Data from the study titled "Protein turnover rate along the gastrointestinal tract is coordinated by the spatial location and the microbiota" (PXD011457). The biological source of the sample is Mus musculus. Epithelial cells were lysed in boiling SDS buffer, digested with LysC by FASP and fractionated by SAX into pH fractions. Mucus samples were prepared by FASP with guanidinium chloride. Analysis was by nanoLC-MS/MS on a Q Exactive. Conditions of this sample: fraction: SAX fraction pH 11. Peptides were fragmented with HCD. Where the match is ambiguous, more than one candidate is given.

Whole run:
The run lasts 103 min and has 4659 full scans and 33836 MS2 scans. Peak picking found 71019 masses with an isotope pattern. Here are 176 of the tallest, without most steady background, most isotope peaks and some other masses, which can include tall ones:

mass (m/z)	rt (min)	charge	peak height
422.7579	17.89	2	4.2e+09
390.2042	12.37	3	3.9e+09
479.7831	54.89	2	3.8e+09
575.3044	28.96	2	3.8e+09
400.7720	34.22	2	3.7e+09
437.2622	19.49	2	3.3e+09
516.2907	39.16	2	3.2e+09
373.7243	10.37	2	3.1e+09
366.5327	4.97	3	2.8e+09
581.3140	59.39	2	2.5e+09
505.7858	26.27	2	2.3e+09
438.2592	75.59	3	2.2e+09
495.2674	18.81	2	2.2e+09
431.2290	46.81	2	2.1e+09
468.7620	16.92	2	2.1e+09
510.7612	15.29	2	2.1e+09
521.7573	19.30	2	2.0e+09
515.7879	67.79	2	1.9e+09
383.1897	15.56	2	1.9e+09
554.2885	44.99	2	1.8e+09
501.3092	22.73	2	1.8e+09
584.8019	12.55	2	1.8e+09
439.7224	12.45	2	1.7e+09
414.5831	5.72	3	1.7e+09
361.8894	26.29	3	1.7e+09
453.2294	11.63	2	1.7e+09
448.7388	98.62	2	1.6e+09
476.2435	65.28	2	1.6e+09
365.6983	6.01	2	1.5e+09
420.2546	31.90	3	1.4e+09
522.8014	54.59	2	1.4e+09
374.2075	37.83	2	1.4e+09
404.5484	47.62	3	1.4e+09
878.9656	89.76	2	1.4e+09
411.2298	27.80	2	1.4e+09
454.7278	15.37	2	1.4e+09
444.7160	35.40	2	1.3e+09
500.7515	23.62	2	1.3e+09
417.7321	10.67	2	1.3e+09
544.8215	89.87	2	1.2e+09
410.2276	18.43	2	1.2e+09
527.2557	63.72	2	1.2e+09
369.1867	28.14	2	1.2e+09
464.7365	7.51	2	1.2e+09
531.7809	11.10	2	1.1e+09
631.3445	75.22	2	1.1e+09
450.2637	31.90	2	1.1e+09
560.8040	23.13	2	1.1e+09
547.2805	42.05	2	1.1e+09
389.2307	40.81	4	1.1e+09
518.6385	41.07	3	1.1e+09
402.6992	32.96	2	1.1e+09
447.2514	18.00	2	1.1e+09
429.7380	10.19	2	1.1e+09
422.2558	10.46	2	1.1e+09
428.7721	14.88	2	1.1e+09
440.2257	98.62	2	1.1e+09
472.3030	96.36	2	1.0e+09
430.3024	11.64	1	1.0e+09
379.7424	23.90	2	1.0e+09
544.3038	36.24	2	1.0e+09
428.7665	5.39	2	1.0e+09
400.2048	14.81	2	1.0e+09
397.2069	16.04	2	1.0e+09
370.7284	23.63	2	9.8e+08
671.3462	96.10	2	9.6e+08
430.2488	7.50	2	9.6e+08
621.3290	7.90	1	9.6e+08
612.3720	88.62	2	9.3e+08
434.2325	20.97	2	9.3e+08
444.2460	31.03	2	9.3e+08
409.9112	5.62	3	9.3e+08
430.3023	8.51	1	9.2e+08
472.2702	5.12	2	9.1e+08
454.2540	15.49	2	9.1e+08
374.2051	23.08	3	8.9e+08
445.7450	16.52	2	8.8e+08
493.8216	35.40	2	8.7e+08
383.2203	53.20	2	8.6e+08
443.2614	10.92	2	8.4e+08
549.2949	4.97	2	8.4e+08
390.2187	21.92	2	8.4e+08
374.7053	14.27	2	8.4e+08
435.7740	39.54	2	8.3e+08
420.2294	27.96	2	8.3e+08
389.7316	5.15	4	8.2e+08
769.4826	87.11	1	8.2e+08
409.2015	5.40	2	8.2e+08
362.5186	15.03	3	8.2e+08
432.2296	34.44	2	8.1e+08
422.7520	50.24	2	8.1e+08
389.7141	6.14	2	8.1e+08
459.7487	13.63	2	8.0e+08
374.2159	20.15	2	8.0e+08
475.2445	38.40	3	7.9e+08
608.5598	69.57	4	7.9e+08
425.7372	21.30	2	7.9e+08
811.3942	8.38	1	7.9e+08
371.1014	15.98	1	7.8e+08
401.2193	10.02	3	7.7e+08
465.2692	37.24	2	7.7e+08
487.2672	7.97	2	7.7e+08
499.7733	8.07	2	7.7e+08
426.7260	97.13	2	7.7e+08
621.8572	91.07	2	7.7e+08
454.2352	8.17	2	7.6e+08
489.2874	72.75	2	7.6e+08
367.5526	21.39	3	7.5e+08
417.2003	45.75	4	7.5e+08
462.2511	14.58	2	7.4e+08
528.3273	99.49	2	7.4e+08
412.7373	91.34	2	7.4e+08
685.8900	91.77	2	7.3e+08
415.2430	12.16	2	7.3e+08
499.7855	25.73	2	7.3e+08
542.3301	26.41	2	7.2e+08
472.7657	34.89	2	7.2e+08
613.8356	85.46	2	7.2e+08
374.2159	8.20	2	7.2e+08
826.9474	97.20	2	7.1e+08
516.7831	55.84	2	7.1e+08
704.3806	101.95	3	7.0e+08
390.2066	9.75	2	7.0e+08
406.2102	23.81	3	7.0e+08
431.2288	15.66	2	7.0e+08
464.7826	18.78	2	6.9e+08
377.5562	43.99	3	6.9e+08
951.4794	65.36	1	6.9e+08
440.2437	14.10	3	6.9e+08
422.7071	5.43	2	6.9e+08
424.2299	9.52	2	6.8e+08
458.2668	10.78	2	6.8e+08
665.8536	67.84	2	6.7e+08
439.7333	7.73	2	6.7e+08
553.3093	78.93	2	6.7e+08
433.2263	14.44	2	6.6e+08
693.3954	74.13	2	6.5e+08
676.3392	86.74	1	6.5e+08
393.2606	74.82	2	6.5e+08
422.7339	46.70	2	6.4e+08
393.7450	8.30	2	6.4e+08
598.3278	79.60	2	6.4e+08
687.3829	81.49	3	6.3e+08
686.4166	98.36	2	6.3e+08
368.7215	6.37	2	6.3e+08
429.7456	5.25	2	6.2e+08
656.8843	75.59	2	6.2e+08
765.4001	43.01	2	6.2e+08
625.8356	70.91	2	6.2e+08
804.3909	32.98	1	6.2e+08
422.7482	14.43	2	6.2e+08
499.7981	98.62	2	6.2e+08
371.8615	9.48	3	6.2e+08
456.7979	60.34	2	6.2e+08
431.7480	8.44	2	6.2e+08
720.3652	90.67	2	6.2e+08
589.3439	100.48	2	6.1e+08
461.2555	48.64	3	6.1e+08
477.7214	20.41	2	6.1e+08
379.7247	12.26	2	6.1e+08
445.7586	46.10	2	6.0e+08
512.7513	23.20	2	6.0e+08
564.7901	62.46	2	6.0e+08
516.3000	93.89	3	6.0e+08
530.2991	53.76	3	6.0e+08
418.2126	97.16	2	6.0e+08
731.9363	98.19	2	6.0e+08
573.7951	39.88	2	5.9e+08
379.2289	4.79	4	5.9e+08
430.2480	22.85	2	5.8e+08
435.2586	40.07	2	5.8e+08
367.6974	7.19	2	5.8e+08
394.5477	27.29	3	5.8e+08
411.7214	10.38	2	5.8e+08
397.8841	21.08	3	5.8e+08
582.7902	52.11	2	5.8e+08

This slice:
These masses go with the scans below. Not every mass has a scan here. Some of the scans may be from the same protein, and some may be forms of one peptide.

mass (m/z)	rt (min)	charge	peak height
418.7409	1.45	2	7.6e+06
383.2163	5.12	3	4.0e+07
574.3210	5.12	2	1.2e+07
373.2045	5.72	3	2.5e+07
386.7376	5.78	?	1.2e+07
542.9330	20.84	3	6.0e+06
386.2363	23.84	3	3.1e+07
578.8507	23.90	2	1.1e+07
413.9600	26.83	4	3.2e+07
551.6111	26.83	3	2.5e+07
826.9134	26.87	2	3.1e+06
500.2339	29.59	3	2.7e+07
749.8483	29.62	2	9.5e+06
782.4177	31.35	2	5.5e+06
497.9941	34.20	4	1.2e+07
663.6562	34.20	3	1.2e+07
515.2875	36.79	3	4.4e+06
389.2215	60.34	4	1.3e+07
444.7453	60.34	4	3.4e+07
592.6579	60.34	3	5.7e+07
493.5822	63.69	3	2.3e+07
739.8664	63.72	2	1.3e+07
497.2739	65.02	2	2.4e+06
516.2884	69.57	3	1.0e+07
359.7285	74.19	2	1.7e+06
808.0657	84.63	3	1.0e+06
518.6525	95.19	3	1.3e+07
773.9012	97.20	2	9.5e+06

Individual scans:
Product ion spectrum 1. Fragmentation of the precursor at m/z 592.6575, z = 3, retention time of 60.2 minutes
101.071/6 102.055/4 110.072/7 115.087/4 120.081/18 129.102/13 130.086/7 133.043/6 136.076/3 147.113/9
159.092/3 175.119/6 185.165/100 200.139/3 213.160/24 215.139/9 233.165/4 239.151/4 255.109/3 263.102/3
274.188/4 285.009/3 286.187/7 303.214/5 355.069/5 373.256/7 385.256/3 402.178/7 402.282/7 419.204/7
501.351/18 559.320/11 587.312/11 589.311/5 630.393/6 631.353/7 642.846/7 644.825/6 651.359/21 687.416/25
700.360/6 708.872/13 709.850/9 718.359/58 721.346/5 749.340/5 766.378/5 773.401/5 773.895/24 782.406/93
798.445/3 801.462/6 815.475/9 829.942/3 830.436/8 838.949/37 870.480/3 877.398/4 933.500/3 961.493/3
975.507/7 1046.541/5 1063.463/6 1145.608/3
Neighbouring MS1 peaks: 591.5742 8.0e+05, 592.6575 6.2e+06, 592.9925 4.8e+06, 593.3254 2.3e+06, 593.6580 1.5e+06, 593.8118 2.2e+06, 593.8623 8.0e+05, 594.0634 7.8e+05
Marked peaks: y(1) +K = 147.11; y(2) +R = 303.21; y(3) +V = 402.28; y(4) +V = 501.35; y(5) +E = 630.39; y(6) +G = 687.42; y(7) +Q = 815.48; y(8) +C[Carbamidomethyl] = 975.51; y(9) +A = 1046.54; y(10) +V = 1145.61; y(11) 2+ +R = 651.36; y(12) 2+ +D = 708.87; y(13) 2+ +F = 782.41; y(14) 2+ +L = 838.95; b(2) +VL = 213.16; b(5) +FDR = 631.35; b(7) +VA = 801.46; b(8) +C[Carbamidomethyl] = 961.49; y(1)-H2O = 129.10; y(1)-NH3 = 130.09; y(2)-NH3 = 286.19; y(3)-NH3 = 385.26; y(7)-NH3 = 798.45; y(11)-NH3 2+ = 642.85; y(12)-NH3 2+ = 700.36; y(13)-H2O 2+ = 773.40; y(13)-NH3 2+ = 773.90; y(14)-H2O 2+ = 829.94; y(14)-NH3 2+ = 830.44; a(2) = 185.17; a(8) = 933.50; int FD = 263.10; int FDR = 419.20; imm(Q) = 101.07; imm(E) = 102.06; imm(F) = 120.08; imm(C(cam)) = 133.04
Plausible peptides: {"VLFDRVAC[Carbamidomethyl]QGEVVRK": "almost certain"}
Protein: Bifunctional glutamate/proline--tRNA ligase (Eprs1, Q8CGC7)

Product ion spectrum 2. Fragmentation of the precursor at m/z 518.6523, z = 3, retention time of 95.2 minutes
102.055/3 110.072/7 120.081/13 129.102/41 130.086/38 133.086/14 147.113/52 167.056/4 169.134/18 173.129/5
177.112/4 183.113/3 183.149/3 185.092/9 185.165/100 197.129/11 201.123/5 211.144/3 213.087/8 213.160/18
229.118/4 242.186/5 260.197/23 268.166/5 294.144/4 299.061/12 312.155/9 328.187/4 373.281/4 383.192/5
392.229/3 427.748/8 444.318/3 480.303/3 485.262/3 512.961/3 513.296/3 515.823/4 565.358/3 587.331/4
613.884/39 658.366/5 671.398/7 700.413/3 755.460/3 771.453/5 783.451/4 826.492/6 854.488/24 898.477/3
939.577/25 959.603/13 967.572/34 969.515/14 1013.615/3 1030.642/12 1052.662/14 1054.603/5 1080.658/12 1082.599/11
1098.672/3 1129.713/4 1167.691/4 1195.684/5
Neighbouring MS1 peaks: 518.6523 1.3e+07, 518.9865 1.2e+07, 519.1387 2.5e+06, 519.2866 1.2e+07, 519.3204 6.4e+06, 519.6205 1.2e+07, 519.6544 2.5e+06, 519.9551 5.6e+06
Marked peaks: y(1) +K = 147.11; y(2) +L = 260.20; y(3) +L = 373.28; y(4) +A = 444.32; y(8) = 959.60; y(8) 2+ = 480.30; y(9) +A = 1030.64; y(9) 2+ = 515.82; y(10) +V = 1129.71; y(10) 2+ = 565.36; y(11) 2+ +P = 613.88; y(12) 2+ +D = 671.40; b(2) +VI = 213.16; b(3) +D = 328.19; y(1)-H2O = 129.10; y(1)-NH3 = 130.09; y(2)-H2O = 242.19; y(9)-NH3 = 1013.62; a(2) = 185.17; int PV-CO = 169.13; int DP-CO = 185.09; int PV = 197.13; int ID-CO = 201.12; int DP = 213.09; int ID = 229.12; int PVA = 268.17; int DPV = 312.16; int DPVA = 383.19; int PRYVA = 587.33; int PRYVAL = 700.41
Plausible peptides: {"VIDPVAPRYVALLK": "almost certain"}
Protein: Bifunctional glutamate/proline--tRNA ligase (Eprs1, Q8CGC7)

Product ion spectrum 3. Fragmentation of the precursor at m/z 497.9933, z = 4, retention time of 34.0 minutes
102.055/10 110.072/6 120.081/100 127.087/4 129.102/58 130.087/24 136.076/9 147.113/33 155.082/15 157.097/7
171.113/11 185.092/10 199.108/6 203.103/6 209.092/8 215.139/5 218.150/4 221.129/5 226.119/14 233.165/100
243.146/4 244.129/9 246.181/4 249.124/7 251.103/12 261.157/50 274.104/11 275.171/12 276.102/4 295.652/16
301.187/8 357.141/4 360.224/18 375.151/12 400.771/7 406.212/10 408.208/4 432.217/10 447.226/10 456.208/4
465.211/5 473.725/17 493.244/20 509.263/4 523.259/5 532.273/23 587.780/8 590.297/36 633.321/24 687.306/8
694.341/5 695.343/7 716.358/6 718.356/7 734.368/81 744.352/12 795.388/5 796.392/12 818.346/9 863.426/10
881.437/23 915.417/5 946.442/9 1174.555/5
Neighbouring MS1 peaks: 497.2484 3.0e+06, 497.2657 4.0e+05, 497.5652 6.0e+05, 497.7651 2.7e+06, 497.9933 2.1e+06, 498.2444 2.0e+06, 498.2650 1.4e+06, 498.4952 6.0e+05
Marked peaks: y(1) +K = 147.11; y(2) +A = 218.15; y(3) +G = 275.17; y(4) +M = 406.21; y(5) +S = 493.24; y(6) +P = 590.30; y(6) 2+ = 295.65; y(8) +GA = 718.36; y(9) 2+ +P = 408.21; b(8) = 946.44; b(8) 2+ = 473.73; b(9) 2+ +V = 523.26; b(10) +E = 1174.56; b(10) 2+ = 587.78; y(1)-H2O = 129.10; y(1)-NH3 = 130.09; b(8)-NH3 2+ = 465.21; int PGA = 226.12; int SMG = 276.10; imm(E) = 102.06
Plausible peptides: {"KMTARDQDVEPGAPSMGAK": "almost certain"}
Protein: Bifunctional glutamate/proline--tRNA ligase (Eprs1, Q8CGC7)
Apparently also in the isolation window: IFTTGDVNK/2 at m/z 497.76, with y(2) = 261.16; y(3) = 360.22; y(5) = 532.27; y(6) = 633.32; b(7) = 734.37; y(8) = 881.44

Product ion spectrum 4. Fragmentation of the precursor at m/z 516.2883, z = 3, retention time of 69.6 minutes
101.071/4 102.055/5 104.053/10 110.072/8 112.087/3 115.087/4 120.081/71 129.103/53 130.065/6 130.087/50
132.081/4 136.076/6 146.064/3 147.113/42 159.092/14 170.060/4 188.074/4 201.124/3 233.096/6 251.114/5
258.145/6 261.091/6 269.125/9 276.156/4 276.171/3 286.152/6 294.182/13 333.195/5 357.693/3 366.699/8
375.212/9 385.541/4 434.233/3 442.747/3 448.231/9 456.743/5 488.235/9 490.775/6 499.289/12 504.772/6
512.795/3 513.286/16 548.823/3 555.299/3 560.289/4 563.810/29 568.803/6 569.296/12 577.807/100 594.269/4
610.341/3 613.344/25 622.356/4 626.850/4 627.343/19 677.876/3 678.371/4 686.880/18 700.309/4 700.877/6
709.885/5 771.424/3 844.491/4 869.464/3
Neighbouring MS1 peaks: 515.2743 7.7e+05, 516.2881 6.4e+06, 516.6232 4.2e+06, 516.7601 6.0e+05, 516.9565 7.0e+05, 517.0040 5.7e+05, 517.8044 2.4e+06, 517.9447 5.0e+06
Marked peaks: y(1) +K = 147.11; y(2) +F = 294.18; b(2) +ER = 286.15; b(6) 2+ = 375.21; b(7) 2+ +Y = 456.74; b(8) 2+ +I = 513.29; b(9) 2+ +E = 577.81; b(10) 2+ +V = 627.34; b(11) 2+ +F = 700.88; y(1)-H2O = 129.10; y(1)-NH3 = 130.09; y(2)-H2O = 276.17; y(10)-H2O 2+ = 622.36; b(2)-NH3 = 269.13; b(6)-NH3 2+ = 366.70; b(7)-NH3 2+ = 448.23; b(8)-NH3 2+ = 504.77; b(9)-H2O 2+ = 568.80; b(9)-NH3 2+ = 569.30; a(1) = 102.06; imm(H) = 110.07; imm(R-NH3) = 112.09; imm(F) = 120.08; imm(Y) = 136.08
Plausible peptides: {"ERIGHRYIEVFK": "almost certain"}
Protein: Heterogeneous nuclear ribonucleoprotein F (Hnrnpf, Q9Z2X1)

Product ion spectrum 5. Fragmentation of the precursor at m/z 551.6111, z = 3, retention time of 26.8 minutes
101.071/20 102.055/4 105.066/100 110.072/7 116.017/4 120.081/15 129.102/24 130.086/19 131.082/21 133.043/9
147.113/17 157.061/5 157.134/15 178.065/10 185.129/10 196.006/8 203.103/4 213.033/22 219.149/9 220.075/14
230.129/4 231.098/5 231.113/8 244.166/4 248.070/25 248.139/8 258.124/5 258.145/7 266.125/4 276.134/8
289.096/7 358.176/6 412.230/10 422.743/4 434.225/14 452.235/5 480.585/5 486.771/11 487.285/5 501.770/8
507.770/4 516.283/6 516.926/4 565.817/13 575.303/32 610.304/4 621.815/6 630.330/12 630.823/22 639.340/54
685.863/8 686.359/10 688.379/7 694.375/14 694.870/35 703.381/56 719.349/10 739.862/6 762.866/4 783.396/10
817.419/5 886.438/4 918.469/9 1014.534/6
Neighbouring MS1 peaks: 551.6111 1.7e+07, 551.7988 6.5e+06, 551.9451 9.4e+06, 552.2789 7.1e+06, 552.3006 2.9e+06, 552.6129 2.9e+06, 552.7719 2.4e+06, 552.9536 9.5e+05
Marked peaks: y(1) +K = 147.11; y(4) +TGE = 434.23; y(9) 2+ = 516.28; y(10) 2+ +V = 565.82; y(12) 2+ +QF = 703.38; y(13) 2+ +C[Carbamidomethyl] = 783.40; b(2) +SC[Carbamidomethyl] = 248.07; b(10) 2+ = 610.30; y(1)-H2O = 129.10; y(1)-NH3 = 130.09; y(2)-H2O = 258.15; y(5)-H2O 2+ = 266.13; y(9)-NH3 = 1014.53; y(9)-NH3 2+ = 507.77; y(12)-H2O 2+ = 694.38; y(12)-NH3 2+ = 694.87; a(2) = 220.08; imm(Q) = 101.07; imm(E) = 102.06; imm(F) = 120.08; imm(C(cam)) = 133.04
Plausible peptides: {"SC[Carbamidomethyl]QFVAVRRDTGEK": "almost certain"}
Protein: Bifunctional glutamate/proline--tRNA ligase (Eprs1, Q8CGC7)
Apparently also in the isolation window: LATELYHQK/2 at m/z 551.80, with b(2) = 185.13; y(3) = 412.23; y(5) = 688.38; y(6) = 817.42; y(7) = 918.47

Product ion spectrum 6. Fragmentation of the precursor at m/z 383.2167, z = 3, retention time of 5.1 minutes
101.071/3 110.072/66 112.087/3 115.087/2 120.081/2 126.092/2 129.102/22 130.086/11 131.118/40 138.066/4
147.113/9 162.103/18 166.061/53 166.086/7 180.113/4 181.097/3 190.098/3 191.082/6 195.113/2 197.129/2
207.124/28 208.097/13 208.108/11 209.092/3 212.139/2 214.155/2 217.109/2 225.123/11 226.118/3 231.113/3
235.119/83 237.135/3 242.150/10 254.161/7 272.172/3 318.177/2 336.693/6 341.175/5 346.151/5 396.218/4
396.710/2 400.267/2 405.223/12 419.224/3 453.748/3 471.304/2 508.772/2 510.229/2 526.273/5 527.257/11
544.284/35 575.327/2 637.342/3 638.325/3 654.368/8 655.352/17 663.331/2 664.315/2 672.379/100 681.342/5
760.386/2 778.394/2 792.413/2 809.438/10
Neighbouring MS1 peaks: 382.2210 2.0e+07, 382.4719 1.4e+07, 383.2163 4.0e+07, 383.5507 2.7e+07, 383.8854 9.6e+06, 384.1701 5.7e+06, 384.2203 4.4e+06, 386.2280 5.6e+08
Marked peaks: y(1) +K = 147.11; y(3) +GN = 318.18; y(4) +T = 419.22; y(5) +R = 575.33; y(6) +P = 672.38; y(6) 2+ = 336.69; y(7) +H = 809.44; y(7) 2+ = 405.22; y(8) 2+ +P = 453.75; b(2) +IQ = 242.15; y(1)-H2O = 129.10; y(1)-NH3 = 130.09; y(6)-H2O = 654.37; y(6)-NH3 = 655.35; y(7)-NH3 = 792.41; y(7)-H2O 2+ = 396.22; y(7)-NH3 2+ = 396.71; y(9)-H2O 2+ = 508.77; b(2)-NH3 = 225.12; a(2) = 214.16; int PH-CO = 207.12; int QP = 226.12; int PH = 235.12; int PR = 254.16; int PRTGN = 526.27; imm(Q) = 101.07; imm(H) = 110.07; imm(R-NH3) = 112.09
Plausible peptides: {"IQPHPRTGNK": "almost certain"}
Protein: Bifunctional glutamate/proline--tRNA ligase (Eprs1, Q8CGC7)

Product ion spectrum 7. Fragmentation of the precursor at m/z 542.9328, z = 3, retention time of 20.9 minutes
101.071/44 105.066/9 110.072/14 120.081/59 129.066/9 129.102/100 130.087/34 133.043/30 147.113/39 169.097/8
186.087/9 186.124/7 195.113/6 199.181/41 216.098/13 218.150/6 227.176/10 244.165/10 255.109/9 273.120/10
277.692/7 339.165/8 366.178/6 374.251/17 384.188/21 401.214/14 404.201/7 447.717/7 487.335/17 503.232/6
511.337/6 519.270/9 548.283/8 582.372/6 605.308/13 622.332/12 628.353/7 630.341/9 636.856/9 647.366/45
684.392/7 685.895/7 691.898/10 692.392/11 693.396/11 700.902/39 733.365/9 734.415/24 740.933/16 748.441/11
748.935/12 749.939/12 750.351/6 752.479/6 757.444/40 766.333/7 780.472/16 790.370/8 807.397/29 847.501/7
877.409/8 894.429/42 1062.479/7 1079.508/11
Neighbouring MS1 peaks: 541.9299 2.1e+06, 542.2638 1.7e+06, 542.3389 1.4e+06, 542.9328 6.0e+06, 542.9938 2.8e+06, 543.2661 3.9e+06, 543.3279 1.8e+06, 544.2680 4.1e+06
Marked peaks: y(1) +K = 147.11; y(2) +A = 218.15; y(3) +R = 374.25; y(4) +L = 487.34; y(5) +C[Carbamidomethyl] = 647.37; y(6) +C[Carbamidomethyl] = 807.40; y(6) 2+ = 404.20; y(7) +S = 894.43; y(7) 2+ = 447.72; y(9) +GQ = 1079.51; b(2) +KG = 186.12; b(4) +SQ = 401.21; b(5) +F = 548.28; b(6) +G = 605.31; b(7) +Q = 733.37; y(1)-H2O = 129.10; y(1)-NH3 = 130.09; y(5)-NH3 = 630.34; y(6)-NH3 = 790.37; y(7)-NH3 = 877.41; y(8)-NH3 2+ = 503.23; y(9)-NH3 = 1062.48; b(2)-NH3 = 169.10; b(4)-NH3 = 384.19; int GQ = 186.09; int SQ = 216.10; int GSQ-H2O = 255.11; int GSQ = 273.12; imm(Q) = 101.07; imm(F) = 120.08; imm(C(cam)) = 133.04
Plausible peptides: {"KGSQFGQSC[Carbamidomethyl]C[Carbamidomethyl]LRAK": "almost certain"}
Protein: Bifunctional glutamate/proline--tRNA ligase (Eprs1, Q8CGC7)

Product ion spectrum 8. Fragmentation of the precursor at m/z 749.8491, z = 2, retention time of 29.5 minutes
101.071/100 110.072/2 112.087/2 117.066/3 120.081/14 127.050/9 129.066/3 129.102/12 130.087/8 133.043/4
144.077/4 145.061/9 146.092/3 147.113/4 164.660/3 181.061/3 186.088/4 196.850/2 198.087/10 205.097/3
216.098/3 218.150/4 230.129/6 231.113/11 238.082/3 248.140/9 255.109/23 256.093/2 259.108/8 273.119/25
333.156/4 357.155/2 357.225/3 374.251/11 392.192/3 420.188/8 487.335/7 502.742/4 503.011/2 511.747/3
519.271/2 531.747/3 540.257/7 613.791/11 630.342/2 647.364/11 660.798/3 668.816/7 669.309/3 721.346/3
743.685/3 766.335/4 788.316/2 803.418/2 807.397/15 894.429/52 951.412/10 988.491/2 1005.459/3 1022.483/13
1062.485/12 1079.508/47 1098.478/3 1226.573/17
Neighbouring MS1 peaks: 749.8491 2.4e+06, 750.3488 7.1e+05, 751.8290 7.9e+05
Relative to scan 7, this peptide measures about 128.09 Da lighter. Recurring here: scan 7's y(1), y(2), y(3), y(4), y(5), y(6), y(7) and y(9). Shifted by that mass: that scan's b(4) to 273.12 (b(3) here), b(5) to 420.19 (b(4) here).
Marked peaks: y(1) +K = 147.11; y(2) +A = 218.15; y(3) +R = 374.25; y(4) +L = 487.34; y(5) +C[Carbamidomethyl] = 647.36; y(6) +C[Carbamidomethyl] = 807.40; y(7) +S = 894.43; y(8) +Q = 1022.48; y(8) 2+ = 511.75; y(9) +G = 1079.51; y(9) 2+ = 540.26; y(10) +F = 1226.57; y(10) 2+ = 613.79; b(2) +GS = 145.06; b(3) +Q = 273.12; b(4) +F = 420.19; y(1)-H2O = 129.10; y(1)-NH3 = 130.09; y(3)-NH3 = 357.23; y(5)-NH3 = 630.34; y(8)-NH3 = 1005.46; y(8)-H2O 2+ = 502.74; y(9)-NH3 = 1062.49; y(9)-NH3 2+ = 531.75; y(11)-H2O 2+ = 668.82; y(11)-NH3 2+ = 669.31; b(2)-H2O = 127.05; b(3)-H2O = 255.11; b(3)-NH3 = 256.09; a(2) = 117.07; a(4) = 392.19; int GQ = 186.09; int SQ-H2O = 198.09; int FG = 205.10; int SQ = 216.10; int QFG = 333.16; imm(Q) = 101.07; imm(R-NH3) = 112.09; imm(F) = 120.08; imm(C(cam)) = 133.04
Plausible peptides: {"GSQFGQSC[Carbamidomethyl]C[Carbamidomethyl]LRAK": "almost certain"}
Protein: Bifunctional glutamate/proline--tRNA ligase (Eprs1, Q8CGC7)

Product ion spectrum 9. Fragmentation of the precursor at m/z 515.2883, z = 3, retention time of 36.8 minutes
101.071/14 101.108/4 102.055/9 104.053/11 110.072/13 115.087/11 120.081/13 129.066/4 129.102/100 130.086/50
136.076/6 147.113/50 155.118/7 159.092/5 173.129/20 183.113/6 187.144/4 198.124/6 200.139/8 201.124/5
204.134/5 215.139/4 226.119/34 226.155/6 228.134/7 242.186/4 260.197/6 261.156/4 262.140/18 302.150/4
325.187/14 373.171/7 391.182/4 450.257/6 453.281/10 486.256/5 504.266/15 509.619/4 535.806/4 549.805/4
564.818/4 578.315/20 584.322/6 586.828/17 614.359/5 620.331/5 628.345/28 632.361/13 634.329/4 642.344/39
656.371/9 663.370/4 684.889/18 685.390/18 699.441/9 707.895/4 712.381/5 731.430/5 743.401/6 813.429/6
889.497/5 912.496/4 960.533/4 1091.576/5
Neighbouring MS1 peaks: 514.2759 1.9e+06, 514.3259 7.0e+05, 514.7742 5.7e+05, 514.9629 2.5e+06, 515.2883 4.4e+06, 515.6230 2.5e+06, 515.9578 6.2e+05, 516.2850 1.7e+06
Marked peaks: y(1) +K = 147.11; y(2) +D = 262.14; y(3) +E = 391.18; y(4) +L = 504.27; y(5) +K = 632.36; y(6) +V = 731.43; y(8) +GT = 889.50; y(9) +A = 960.53; y(10) +M = 1091.58; b(2) +KP = 226.16; b(4) +QV = 453.28; b(5) +M = 584.32; b(7) +AG = 712.38; b(8) +T = 813.43; b(9) +V = 912.50; y(1)-H2O = 129.10; y(1)-NH3 = 130.09; y(3)-H2O = 373.17; y(4)-H2O = 486.26; a(1) = 101.11; int PQV = 325.19; imm(Q) = 101.07; imm(E) = 102.06; imm(M) = 104.05
Plausible peptides: {"KPQVMAGTVKLEDK": "almost certain"}
Protein: Pescadillo homolog (Pes1, Q9EQ61)

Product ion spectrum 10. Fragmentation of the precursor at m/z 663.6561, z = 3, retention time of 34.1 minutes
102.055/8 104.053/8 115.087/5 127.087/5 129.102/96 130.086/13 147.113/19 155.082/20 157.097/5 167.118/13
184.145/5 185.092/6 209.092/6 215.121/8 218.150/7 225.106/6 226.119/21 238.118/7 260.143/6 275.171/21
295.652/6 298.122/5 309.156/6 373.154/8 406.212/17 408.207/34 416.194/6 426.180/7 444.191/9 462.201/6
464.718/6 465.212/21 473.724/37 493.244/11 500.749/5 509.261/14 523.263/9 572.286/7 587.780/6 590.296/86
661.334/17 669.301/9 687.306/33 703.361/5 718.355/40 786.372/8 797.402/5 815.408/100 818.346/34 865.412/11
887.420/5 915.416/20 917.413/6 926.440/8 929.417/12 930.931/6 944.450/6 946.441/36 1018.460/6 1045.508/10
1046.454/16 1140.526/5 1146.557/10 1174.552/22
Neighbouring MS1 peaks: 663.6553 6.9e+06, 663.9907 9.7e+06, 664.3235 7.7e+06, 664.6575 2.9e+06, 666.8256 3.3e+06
The same neutral mass as scan 3, in a different charge state and at about the same time. The peaks in common include that scan's y(2), y(3), y(4), y(5), y(6), y(6) 2+, y(8) and y(9) 2+.
Marked peaks: y(1) +K = 147.11; y(2) +A = 218.15; y(3) +G = 275.17; y(4) +M = 406.21; y(5) +S = 493.24; y(6) +P = 590.30; y(6) 2+ = 295.65; y(7) +A = 661.33; y(8) +G = 718.36; y(9) +P = 815.41; y(9) 2+ = 408.21; y(10) +E = 944.45; y(17) 2+ = 865.41; y(18) 2+ +M = 930.93; b(2) +KM = 260.14; b(6) = 703.36; b(8) +QD = 946.44; b(8) 2+ = 473.72; b(9) +V = 1045.51; b(9) 2+ = 523.26; b(10) +E = 1174.55; b(10) 2+ = 587.78; y(1)-H2O = 129.10; y(1)-NH3 = 130.09; y(5)-H2O 2+ = 238.12; y(6)-H2O = 572.29; y(9)-H2O = 797.40; y(10)-H2O = 926.44; y(12)-H2O = 1140.53; b(8)-NH3 = 929.42; b(8)-H2O 2+ = 464.72; b(8)-NH3 2+ = 465.21; a(10) = 1146.56; int PG-CO = 127.09; int PG = 155.08; int PS-CO = 157.10; int PS = 185.09; int PGA = 226.12; int PSMG = 373.15; int PSMGA = 444.19; imm(E) = 102.06; imm(M) = 104.05
Plausible peptides: {"KMTARDQDVEPGAPSMGAK": "almost certain"}
Protein: Bifunctional glutamate/proline--tRNA ligase (Eprs1, Q8CGC7)

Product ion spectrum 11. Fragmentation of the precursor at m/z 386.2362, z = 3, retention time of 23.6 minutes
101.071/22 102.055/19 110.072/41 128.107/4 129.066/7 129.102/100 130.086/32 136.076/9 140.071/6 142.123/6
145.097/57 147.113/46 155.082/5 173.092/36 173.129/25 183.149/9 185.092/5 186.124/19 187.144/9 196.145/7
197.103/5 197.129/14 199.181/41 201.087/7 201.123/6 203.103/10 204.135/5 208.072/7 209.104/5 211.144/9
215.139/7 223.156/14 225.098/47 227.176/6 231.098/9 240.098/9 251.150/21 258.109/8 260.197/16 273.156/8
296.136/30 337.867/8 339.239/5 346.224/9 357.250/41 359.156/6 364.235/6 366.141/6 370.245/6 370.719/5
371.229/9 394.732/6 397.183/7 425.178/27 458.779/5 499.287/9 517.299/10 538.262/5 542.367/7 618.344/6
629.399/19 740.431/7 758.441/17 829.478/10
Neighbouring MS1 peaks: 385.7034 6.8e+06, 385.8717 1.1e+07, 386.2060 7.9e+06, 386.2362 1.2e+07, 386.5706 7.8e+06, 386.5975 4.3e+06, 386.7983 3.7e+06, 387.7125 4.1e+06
Marked peaks: y(1) +K = 147.11; y(2) +L = 260.20; y(3) +P = 357.25; y(5) +GK = 542.37; y(6) +S = 629.40; y(7) +E = 758.44; y(8) +A = 829.48; b(2) +II = 227.18; y(1)-H2O = 129.10; y(1)-NH3 = 130.09; y(3)-H2O = 339.24; y(7)-H2O = 740.43; y(7)-H2O 2+ = 370.72; a(2) = 199.18; int SGK = 273.16; imm(E) = 102.06
Plausible peptides: {"IITAESGKPLK": "almost certain"}
Protein: Succinate-semialdehyde dehydrogenase, mitochondrial (Aldh5a1, Q8BWF0)

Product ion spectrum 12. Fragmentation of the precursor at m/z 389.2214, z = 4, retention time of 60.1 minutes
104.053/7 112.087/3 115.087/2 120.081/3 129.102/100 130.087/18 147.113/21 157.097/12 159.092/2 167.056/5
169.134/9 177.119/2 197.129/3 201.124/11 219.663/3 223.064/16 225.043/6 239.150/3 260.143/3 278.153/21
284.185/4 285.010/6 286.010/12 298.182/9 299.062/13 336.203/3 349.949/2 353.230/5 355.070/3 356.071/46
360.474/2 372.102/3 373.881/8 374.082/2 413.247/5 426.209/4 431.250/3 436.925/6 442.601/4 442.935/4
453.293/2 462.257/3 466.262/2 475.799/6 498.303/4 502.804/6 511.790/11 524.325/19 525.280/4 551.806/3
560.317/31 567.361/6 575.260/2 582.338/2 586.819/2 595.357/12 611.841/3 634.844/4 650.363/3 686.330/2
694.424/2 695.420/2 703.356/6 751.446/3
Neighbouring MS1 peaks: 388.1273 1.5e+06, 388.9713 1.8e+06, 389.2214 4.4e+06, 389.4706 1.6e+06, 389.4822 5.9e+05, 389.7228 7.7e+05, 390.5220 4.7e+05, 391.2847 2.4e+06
Marked peaks: y(1) +K = 147.11; y(2) +M = 278.15; y(6) = 703.36; y(11) 2+ = 650.36; y(12) 3+ +P = 466.26; y(12) 4+ = 349.95; b(2) +GV = 157.10; b(7) = 751.45; y(1)-NH3 = 130.09; y(2)-H2O = 260.14; y(6)-NH3 = 686.33; a(2) = 129.10; int PVR = 353.23; int GPRD = 426.21; int VRLE = 498.30; int PVRLE = 595.36; int PVRLEV = 694.42; imm(M) = 104.05; imm(R-NH3) = 112.09
Plausible peptides: {"GVPVRLEVGPRDMK at M+1": "almost certain"}
Protein: Bifunctional glutamate/proline--tRNA ligase (Eprs1, Q8CGC7)

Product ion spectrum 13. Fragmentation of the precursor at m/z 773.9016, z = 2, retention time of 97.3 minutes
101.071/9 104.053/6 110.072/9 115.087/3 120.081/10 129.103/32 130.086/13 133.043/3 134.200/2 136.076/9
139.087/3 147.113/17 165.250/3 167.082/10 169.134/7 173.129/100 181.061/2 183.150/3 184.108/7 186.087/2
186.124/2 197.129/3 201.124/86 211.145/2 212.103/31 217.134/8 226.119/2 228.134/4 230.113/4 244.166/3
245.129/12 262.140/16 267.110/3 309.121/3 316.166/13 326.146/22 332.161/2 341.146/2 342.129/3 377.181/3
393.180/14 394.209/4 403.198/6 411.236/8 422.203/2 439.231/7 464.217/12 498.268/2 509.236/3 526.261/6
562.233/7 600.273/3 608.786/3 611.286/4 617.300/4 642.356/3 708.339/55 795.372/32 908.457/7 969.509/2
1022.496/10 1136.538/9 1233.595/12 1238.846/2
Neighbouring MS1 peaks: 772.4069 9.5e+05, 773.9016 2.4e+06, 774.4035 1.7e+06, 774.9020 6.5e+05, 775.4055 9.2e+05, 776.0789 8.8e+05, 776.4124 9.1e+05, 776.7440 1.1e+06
Marked peaks: y(1) +K = 147.11; y(2) +D = 262.14; y(3) +M = 393.18; y(4) +A = 464.22; y(5) +F = 611.29; y(6) +P = 708.34; y(7) +S = 795.37; y(8) +L = 908.46; y(9) +N = 1022.50; y(10) +N = 1136.54; y(11) +P = 1233.60; y(11) 2+ = 617.30; b(2) +TV = 201.12; y(1)-H2O = 129.10; y(1)-NH3 = 130.09; y(11)-NH3 2+ = 608.79; a(2) = 173.13; int LP-CO = 183.15; int PN-CO = 184.11; int LP = 211.15; int PN = 212.10; int PF-CO = 217.13; int NL = 228.13; int PF = 245.13; int PFA = 316.17; int PNN = 326.15; int SPF = 332.16; int SPFA = 403.20; int LPNN = 439.23; int PNNLS = 526.26; int PFAMD = 562.23; imm(M) = 104.05; imm(F) = 120.08
Plausible peptides: {"TVLPNNLSPFAMDK": "almost certain"}
Protein: Histone acetyltransferase p300 (Ep300, B2RWS6)

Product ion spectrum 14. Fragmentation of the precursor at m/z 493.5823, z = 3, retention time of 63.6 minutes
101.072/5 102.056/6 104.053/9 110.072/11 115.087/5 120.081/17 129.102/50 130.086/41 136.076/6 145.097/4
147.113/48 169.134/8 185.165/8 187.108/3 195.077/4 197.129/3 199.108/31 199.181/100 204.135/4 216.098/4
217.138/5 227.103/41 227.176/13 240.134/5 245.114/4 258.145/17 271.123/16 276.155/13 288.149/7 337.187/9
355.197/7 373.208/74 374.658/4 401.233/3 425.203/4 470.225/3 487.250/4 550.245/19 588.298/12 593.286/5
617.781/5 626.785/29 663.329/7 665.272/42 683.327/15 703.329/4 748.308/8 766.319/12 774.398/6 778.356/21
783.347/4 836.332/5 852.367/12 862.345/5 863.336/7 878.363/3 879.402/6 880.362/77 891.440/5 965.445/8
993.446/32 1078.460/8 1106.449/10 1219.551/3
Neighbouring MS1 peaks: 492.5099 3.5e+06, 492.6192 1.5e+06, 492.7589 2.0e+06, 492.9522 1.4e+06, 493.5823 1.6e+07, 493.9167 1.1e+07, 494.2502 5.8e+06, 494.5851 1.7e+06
Marked peaks: y(1) +K = 147.11; y(2) +E = 276.16; y(3) +P = 373.21; y(3) 2+ = 187.11; y(4) +N = 487.25; y(5) +T = 588.30; y(6) +D = 703.33; y(10) 2+ = 626.79; y(11) 2+ +I = 683.33; b(2) +LI = 227.18; b(7) = 891.44; y(1)-H2O = 129.10; y(1)-NH3 = 130.09; y(2)-H2O = 258.15; y(3)-H2O = 355.20; y(4)-NH3 = 470.23; y(10)-H2O 2+ = 617.78; b(10)-H2O 2+ = 593.29; a(2) = 199.18; int PE-CO = 199.11; int TN = 216.10; int PE = 227.10; int MR = 288.15; int IMR = 401.23; int MRFD = 550.25; imm(E) = 102.06; imm(M) = 104.05; imm(F) = 120.08
Plausible peptides: {"LIMRFDDTNPEK": "almost certain"}
Protein: Bifunctional glutamate/proline--tRNA ligase (Eprs1, Q8CGC7)

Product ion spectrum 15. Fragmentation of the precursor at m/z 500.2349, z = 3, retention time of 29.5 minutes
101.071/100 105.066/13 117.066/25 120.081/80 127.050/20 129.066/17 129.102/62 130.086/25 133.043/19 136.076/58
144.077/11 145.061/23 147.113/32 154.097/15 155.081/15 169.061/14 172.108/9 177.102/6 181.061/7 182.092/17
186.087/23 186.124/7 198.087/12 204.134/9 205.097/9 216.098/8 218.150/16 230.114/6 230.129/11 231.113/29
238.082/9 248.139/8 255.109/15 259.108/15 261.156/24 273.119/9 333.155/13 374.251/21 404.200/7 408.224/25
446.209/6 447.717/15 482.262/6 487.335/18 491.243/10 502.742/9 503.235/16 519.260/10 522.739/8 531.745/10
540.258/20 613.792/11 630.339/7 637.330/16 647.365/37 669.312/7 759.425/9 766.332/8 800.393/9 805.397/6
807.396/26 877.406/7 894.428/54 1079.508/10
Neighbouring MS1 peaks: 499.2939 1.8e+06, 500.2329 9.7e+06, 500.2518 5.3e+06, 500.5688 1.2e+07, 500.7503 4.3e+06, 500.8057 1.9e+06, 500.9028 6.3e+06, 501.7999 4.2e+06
Same neutral mass as scan 8, at another charge and at about the same time. Recurring here: that scan's y(3), y(4), y(5), y(6), y(7), y(9), y(9) 2+ and y(10) 2+.
Marked peaks: y(1) +K = 147.11; y(2) +A = 218.15; y(3) +R = 374.25; y(4) +L = 487.34; y(5) +C[Carbamidomethyl] = 647.37; y(6) +C[Carbamidomethyl] = 807.40; y(6) 2+ = 404.20; y(7) +S = 894.43; y(7) 2+ = 447.72; y(9) +GQ = 1079.51; y(9) 2+ = 540.26; y(10) 2+ +F = 613.79; b(2) +GS = 145.06; b(3) +Q = 273.12; y(1)-H2O = 129.10; y(1)-NH3 = 130.09; y(5)-NH3 = 630.34; y(7)-NH3 = 877.41; y(8)-H2O 2+ = 502.74; y(8)-NH3 2+ = 503.24; y(9)-NH3 2+ = 531.75; y(11)-NH3 2+ = 669.31; b(2)-H2O = 127.05; b(3)-H2O = 255.11; a(2) = 117.07; int FG-CO = 177.10; int GQ = 186.09; int SQ-H2O = 198.09; int FG = 205.10; int SQ = 216.10; int QFG = 333.16; imm(Q) = 101.07; imm(F) = 120.08; imm(C(cam)) = 133.04
Plausible peptides: {"GSQFGQSC[Carbamidomethyl]C[Carbamidomethyl]LRAK": "almost certain"}
Protein: Bifunctional glutamate/proline--tRNA ligase (Eprs1, Q8CGC7)

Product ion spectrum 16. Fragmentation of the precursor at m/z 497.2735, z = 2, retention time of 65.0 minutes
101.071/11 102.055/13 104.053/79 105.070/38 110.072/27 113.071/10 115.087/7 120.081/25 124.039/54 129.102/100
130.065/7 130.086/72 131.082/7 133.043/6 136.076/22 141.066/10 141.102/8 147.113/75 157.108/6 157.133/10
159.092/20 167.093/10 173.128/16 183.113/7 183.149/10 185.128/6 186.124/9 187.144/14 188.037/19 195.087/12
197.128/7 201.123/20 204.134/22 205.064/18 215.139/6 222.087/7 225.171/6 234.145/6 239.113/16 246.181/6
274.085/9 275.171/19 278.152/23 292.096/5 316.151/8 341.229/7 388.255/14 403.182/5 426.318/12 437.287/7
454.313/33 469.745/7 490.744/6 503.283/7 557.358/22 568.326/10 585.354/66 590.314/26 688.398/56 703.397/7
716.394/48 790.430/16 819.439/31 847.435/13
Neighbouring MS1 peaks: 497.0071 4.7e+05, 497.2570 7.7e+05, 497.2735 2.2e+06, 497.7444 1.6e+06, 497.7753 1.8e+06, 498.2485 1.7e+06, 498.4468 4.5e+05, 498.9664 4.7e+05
Marked peaks: y(1) +K = 147.11; y(2) +M = 278.15; b(3) +RLA = 341.23; b(4) +I = 454.31; b(5) +M = 585.35; b(6) +M = 716.39; b(7) +M = 847.44; y(1)-H2O = 129.10; y(1)-NH3 = 130.09; b(4)-NH3 = 437.29; b(5)-NH3 = 568.33; a(4) = 426.32; a(5) = 557.36; a(6) = 688.40; a(7) = 819.44; imm(M) = 104.05
Plausible peptides: {"RLAIMMMK": "almost certain"}
Protein: Pescadillo homolog (Pes1, Q9EQ61)

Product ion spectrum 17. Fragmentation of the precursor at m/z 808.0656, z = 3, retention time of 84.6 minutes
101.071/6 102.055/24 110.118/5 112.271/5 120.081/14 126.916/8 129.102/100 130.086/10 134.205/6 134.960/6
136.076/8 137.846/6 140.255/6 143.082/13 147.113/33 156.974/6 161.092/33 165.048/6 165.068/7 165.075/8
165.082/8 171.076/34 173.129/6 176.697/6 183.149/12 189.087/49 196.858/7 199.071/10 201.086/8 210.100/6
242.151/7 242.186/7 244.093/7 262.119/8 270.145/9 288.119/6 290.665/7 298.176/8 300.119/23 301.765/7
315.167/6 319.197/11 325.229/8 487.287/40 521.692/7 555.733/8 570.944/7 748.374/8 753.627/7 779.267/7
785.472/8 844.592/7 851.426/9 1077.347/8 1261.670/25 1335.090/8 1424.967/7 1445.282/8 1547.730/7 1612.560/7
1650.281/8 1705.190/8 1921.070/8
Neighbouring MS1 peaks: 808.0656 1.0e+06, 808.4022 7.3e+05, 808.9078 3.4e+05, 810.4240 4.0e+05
Marked peaks: nothing assigned
Plausible peptides: no reliable match

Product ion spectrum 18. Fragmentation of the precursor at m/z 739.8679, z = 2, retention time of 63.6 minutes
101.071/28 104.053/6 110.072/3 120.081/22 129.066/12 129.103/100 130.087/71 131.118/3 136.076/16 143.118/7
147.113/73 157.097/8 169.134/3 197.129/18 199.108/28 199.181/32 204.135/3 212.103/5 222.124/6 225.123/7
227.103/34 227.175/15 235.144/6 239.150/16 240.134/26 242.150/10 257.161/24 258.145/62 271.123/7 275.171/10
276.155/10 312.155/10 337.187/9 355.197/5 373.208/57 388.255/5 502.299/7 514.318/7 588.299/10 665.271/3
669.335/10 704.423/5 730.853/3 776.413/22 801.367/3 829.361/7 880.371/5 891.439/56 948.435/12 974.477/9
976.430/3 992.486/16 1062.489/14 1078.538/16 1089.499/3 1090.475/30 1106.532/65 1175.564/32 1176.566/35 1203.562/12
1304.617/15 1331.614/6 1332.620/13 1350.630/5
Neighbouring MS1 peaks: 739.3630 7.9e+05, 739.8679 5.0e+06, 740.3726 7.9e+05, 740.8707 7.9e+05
Same neutral mass as scan 14, at another charge and at about the same time. Recurring here: that scan's b(2), b(7), y(1), y(2), y(3) and y(5).
Marked peaks: y(1) +K = 147.11; y(2) +E = 276.16; y(3) +P = 373.21; y(5) +TN = 588.30; b(2) +LI = 227.18; b(4) +MR = 514.32; b(6) +FD = 776.41; b(7) +D = 891.44; b(8) +T = 992.49; b(9) +N = 1106.53; b(11) +PE = 1332.62; y(1)-H2O = 129.10; y(1)-NH3 = 130.09; y(2)-H2O = 258.15; y(3)-H2O = 355.20; b(8)-H2O = 974.48; b(9)-NH3 = 1089.50; a(2) = 199.18; a(9) = 1078.54; int PE-CO = 199.11; int NP = 212.10; int PE = 227.10; imm(M) = 104.05; imm(F) = 120.08
Plausible peptides: {"LIMRFDDTNPEK": "almost certain"}
Protein: Bifunctional glutamate/proline--tRNA ligase (Eprs1, Q8CGC7)

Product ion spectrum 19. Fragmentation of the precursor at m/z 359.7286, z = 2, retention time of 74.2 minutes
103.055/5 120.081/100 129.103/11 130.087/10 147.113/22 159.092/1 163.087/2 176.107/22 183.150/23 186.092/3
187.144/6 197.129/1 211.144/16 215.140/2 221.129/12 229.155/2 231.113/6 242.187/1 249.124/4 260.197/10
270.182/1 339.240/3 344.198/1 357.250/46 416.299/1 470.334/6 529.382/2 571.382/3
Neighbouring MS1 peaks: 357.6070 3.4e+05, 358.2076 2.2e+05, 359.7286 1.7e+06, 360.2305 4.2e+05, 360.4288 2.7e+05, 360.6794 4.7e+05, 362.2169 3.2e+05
Marked peaks: nothing assigned
Plausible peptides: unassigned

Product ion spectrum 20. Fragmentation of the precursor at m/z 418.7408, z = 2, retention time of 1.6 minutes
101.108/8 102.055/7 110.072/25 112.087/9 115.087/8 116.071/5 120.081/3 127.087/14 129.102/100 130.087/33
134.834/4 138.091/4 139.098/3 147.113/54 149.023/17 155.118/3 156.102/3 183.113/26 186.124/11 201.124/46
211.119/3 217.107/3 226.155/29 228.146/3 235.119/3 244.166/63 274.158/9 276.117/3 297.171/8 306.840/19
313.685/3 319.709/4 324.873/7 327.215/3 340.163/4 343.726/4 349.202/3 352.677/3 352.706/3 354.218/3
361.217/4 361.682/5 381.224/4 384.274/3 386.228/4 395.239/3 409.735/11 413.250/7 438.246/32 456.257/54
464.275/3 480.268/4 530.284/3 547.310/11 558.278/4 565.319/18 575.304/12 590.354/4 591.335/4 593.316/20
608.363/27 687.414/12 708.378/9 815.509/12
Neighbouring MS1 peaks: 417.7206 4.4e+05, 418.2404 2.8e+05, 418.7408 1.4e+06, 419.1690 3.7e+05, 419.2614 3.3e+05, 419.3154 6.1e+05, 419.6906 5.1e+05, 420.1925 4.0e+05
Marked peaks: y(1) +K = 147.11; y(2) +P = 244.17; y(3) +H = 381.22; y(5) +AR = 608.36; y(6) 2+ +V = 354.22; b(4) = 456.26; b(5) +H = 593.32; y(1)-H2O = 129.10; y(1)-NH3 = 130.09; y(2)-H2O = 226.16; y(5)-NH3 = 591.34; b(4)-H2O = 438.25; b(5)-H2O = 575.30; a(1) = 102.06; a(2) = 201.12; a(5) = 565.32; precursor-H2O 2+ = 409.74; int AR = 228.15; int HP = 235.12; int VAR = 327.22; int VARH = 464.28; imm(K) = 101.11; imm(H) = 110.07; imm(R-NH3) = 112.09
Plausible peptides: {"EVARHPK": "almost certain"}
Protein: Bifunctional glutamate/proline--tRNA ligase (Eprs1, Q8CGC7)

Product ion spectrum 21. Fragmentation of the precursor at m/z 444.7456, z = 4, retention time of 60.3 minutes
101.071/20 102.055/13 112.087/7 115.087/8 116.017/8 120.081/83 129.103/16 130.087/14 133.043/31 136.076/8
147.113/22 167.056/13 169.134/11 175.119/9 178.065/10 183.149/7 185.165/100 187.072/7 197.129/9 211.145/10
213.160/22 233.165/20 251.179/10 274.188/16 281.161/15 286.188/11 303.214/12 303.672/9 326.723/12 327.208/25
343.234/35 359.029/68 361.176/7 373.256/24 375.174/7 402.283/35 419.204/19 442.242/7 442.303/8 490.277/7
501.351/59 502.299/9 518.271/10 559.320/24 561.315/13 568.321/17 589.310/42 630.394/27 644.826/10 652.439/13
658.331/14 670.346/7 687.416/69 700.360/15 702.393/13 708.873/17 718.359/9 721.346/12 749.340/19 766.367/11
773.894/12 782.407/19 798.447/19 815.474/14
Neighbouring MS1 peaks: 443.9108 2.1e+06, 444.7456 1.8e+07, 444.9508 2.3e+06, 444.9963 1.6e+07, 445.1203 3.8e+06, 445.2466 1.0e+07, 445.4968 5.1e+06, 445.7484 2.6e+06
Same neutral mass as scan 1, at another charge and at about the same time. Shared peaks include that scan's y(2), y(3), y(4), y(5), y(6), y(7), y(12) 2+ and y(13) 2+.
Marked peaks: y(1) +K = 147.11; y(2) +R = 303.21; y(3) +V = 402.28; y(4) +V = 501.35; y(4) 2+ = 251.18; y(5) +E = 630.39; y(6) +G = 687.42; y(7) +Q = 815.47; y(12) 2+ = 708.87; y(13) 2+ +F = 782.41; b(2) +VL = 213.16; y(1)-H2O = 129.10; y(1)-NH3 = 130.09; y(2)-NH3 = 286.19; y(7)-NH3 = 798.45; y(12)-NH3 2+ = 700.36; y(13)-NH3 2+ = 773.89; a(2) = 185.17; int GE = 187.07; int FDR = 419.20; int DRVA = 442.24; int FDRV = 518.27; imm(Q) = 101.07; imm(E) = 102.06; imm(R-NH3) = 112.09; imm(F) = 120.08; imm(C(cam)) = 133.04
Plausible peptides: {"VLFDRVAC[Carbamidomethyl]QGEVVRK": "almost certain"}
Protein: Bifunctional glutamate/proline--tRNA ligase (Eprs1, Q8CGC7)

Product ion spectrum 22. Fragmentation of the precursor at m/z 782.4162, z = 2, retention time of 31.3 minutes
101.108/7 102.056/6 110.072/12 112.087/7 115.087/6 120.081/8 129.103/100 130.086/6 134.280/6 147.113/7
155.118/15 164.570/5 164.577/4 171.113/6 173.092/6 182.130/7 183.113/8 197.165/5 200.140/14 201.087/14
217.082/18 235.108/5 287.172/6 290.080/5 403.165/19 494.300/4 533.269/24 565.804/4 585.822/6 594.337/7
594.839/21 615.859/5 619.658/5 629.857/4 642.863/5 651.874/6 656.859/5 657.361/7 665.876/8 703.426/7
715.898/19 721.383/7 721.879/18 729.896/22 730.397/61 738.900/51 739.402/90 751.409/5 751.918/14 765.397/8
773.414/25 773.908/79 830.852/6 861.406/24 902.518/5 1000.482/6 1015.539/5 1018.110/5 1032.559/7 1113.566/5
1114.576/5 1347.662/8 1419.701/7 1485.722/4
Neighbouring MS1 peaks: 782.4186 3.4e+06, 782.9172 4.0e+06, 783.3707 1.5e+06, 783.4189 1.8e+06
Marked peaks: nothing assigned
Plausible peptides: unknown

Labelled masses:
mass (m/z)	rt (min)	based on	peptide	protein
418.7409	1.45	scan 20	EVARHPK	Eprs1
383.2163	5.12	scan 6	IQPHPRTGNK	Eprs1
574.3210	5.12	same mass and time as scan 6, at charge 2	IQPHPRTGNK	Eprs1
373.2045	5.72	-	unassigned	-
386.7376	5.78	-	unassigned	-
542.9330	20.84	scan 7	KGSQFGQSC[Carbamidomethyl]C[Carbamidomethyl]LRAK	Eprs1
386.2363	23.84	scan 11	IITAESGKPLK	Aldh5a1
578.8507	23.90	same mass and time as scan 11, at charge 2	IITAESGKPLK	Aldh5a1
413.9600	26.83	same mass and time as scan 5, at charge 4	SC[Carbamidomethyl]QFVAVRRDTGEK	Eprs1
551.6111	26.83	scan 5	SC[Carbamidomethyl]QFVAVRRDTGEK	Eprs1
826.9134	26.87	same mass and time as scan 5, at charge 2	SC[Carbamidomethyl]QFVAVRRDTGEK	Eprs1
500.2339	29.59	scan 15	GSQFGQSC[Carbamidomethyl]C[Carbamidomethyl]LRAK	Eprs1
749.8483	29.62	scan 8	GSQFGQSC[Carbamidomethyl]C[Carbamidomethyl]LRAK	Eprs1
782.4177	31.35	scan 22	unassigned	-
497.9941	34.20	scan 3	KMTARDQDVEPGAPSMGAK	Eprs1
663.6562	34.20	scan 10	KMTARDQDVEPGAPSMGAK	Eprs1
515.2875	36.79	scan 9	KPQVMAGTVKLEDK	Pes1
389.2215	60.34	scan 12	GVPVRLEVGPRDMK at M+1	Eprs1
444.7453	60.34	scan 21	VLFDRVAC[Carbamidomethyl]QGEVVRK	Eprs1
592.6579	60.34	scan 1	VLFDRVAC[Carbamidomethyl]QGEVVRK	Eprs1
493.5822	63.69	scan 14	LIMRFDDTNPEK	Eprs1
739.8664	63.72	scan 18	LIMRFDDTNPEK	Eprs1
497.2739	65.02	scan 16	RLAIMMMK	Pes1
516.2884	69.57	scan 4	ERIGHRYIEVFK	Hnrnpf
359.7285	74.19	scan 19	unassigned	-
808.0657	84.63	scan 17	unassigned	-
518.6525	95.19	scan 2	VIDPVAPRYVALLK	Eprs1
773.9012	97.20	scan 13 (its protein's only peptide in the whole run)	TVLPNNLSPFAMDK	Ep300 (rests on one peptide)

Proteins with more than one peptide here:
- Scans 1, 2, 3, 5, 6, 7, 8, 10, 12, 14, 15, 18, 20 and 21: 10 peptides of Bifunctional glutamate/proline--tRNA ligase (Eprs1, Q8CGC7). These scans cover residues 232-243, 328-341, 361-370, 499-512, 529-535, 903-917, 1362-1389 and 1459-1477 of its 1512 residues.
- Scans 9 and 16: 2 peptides of Pescadillo homolog (Pes1, Q9EQ61). These scans cover residues 504-517 and 530-537 of its 584 residues.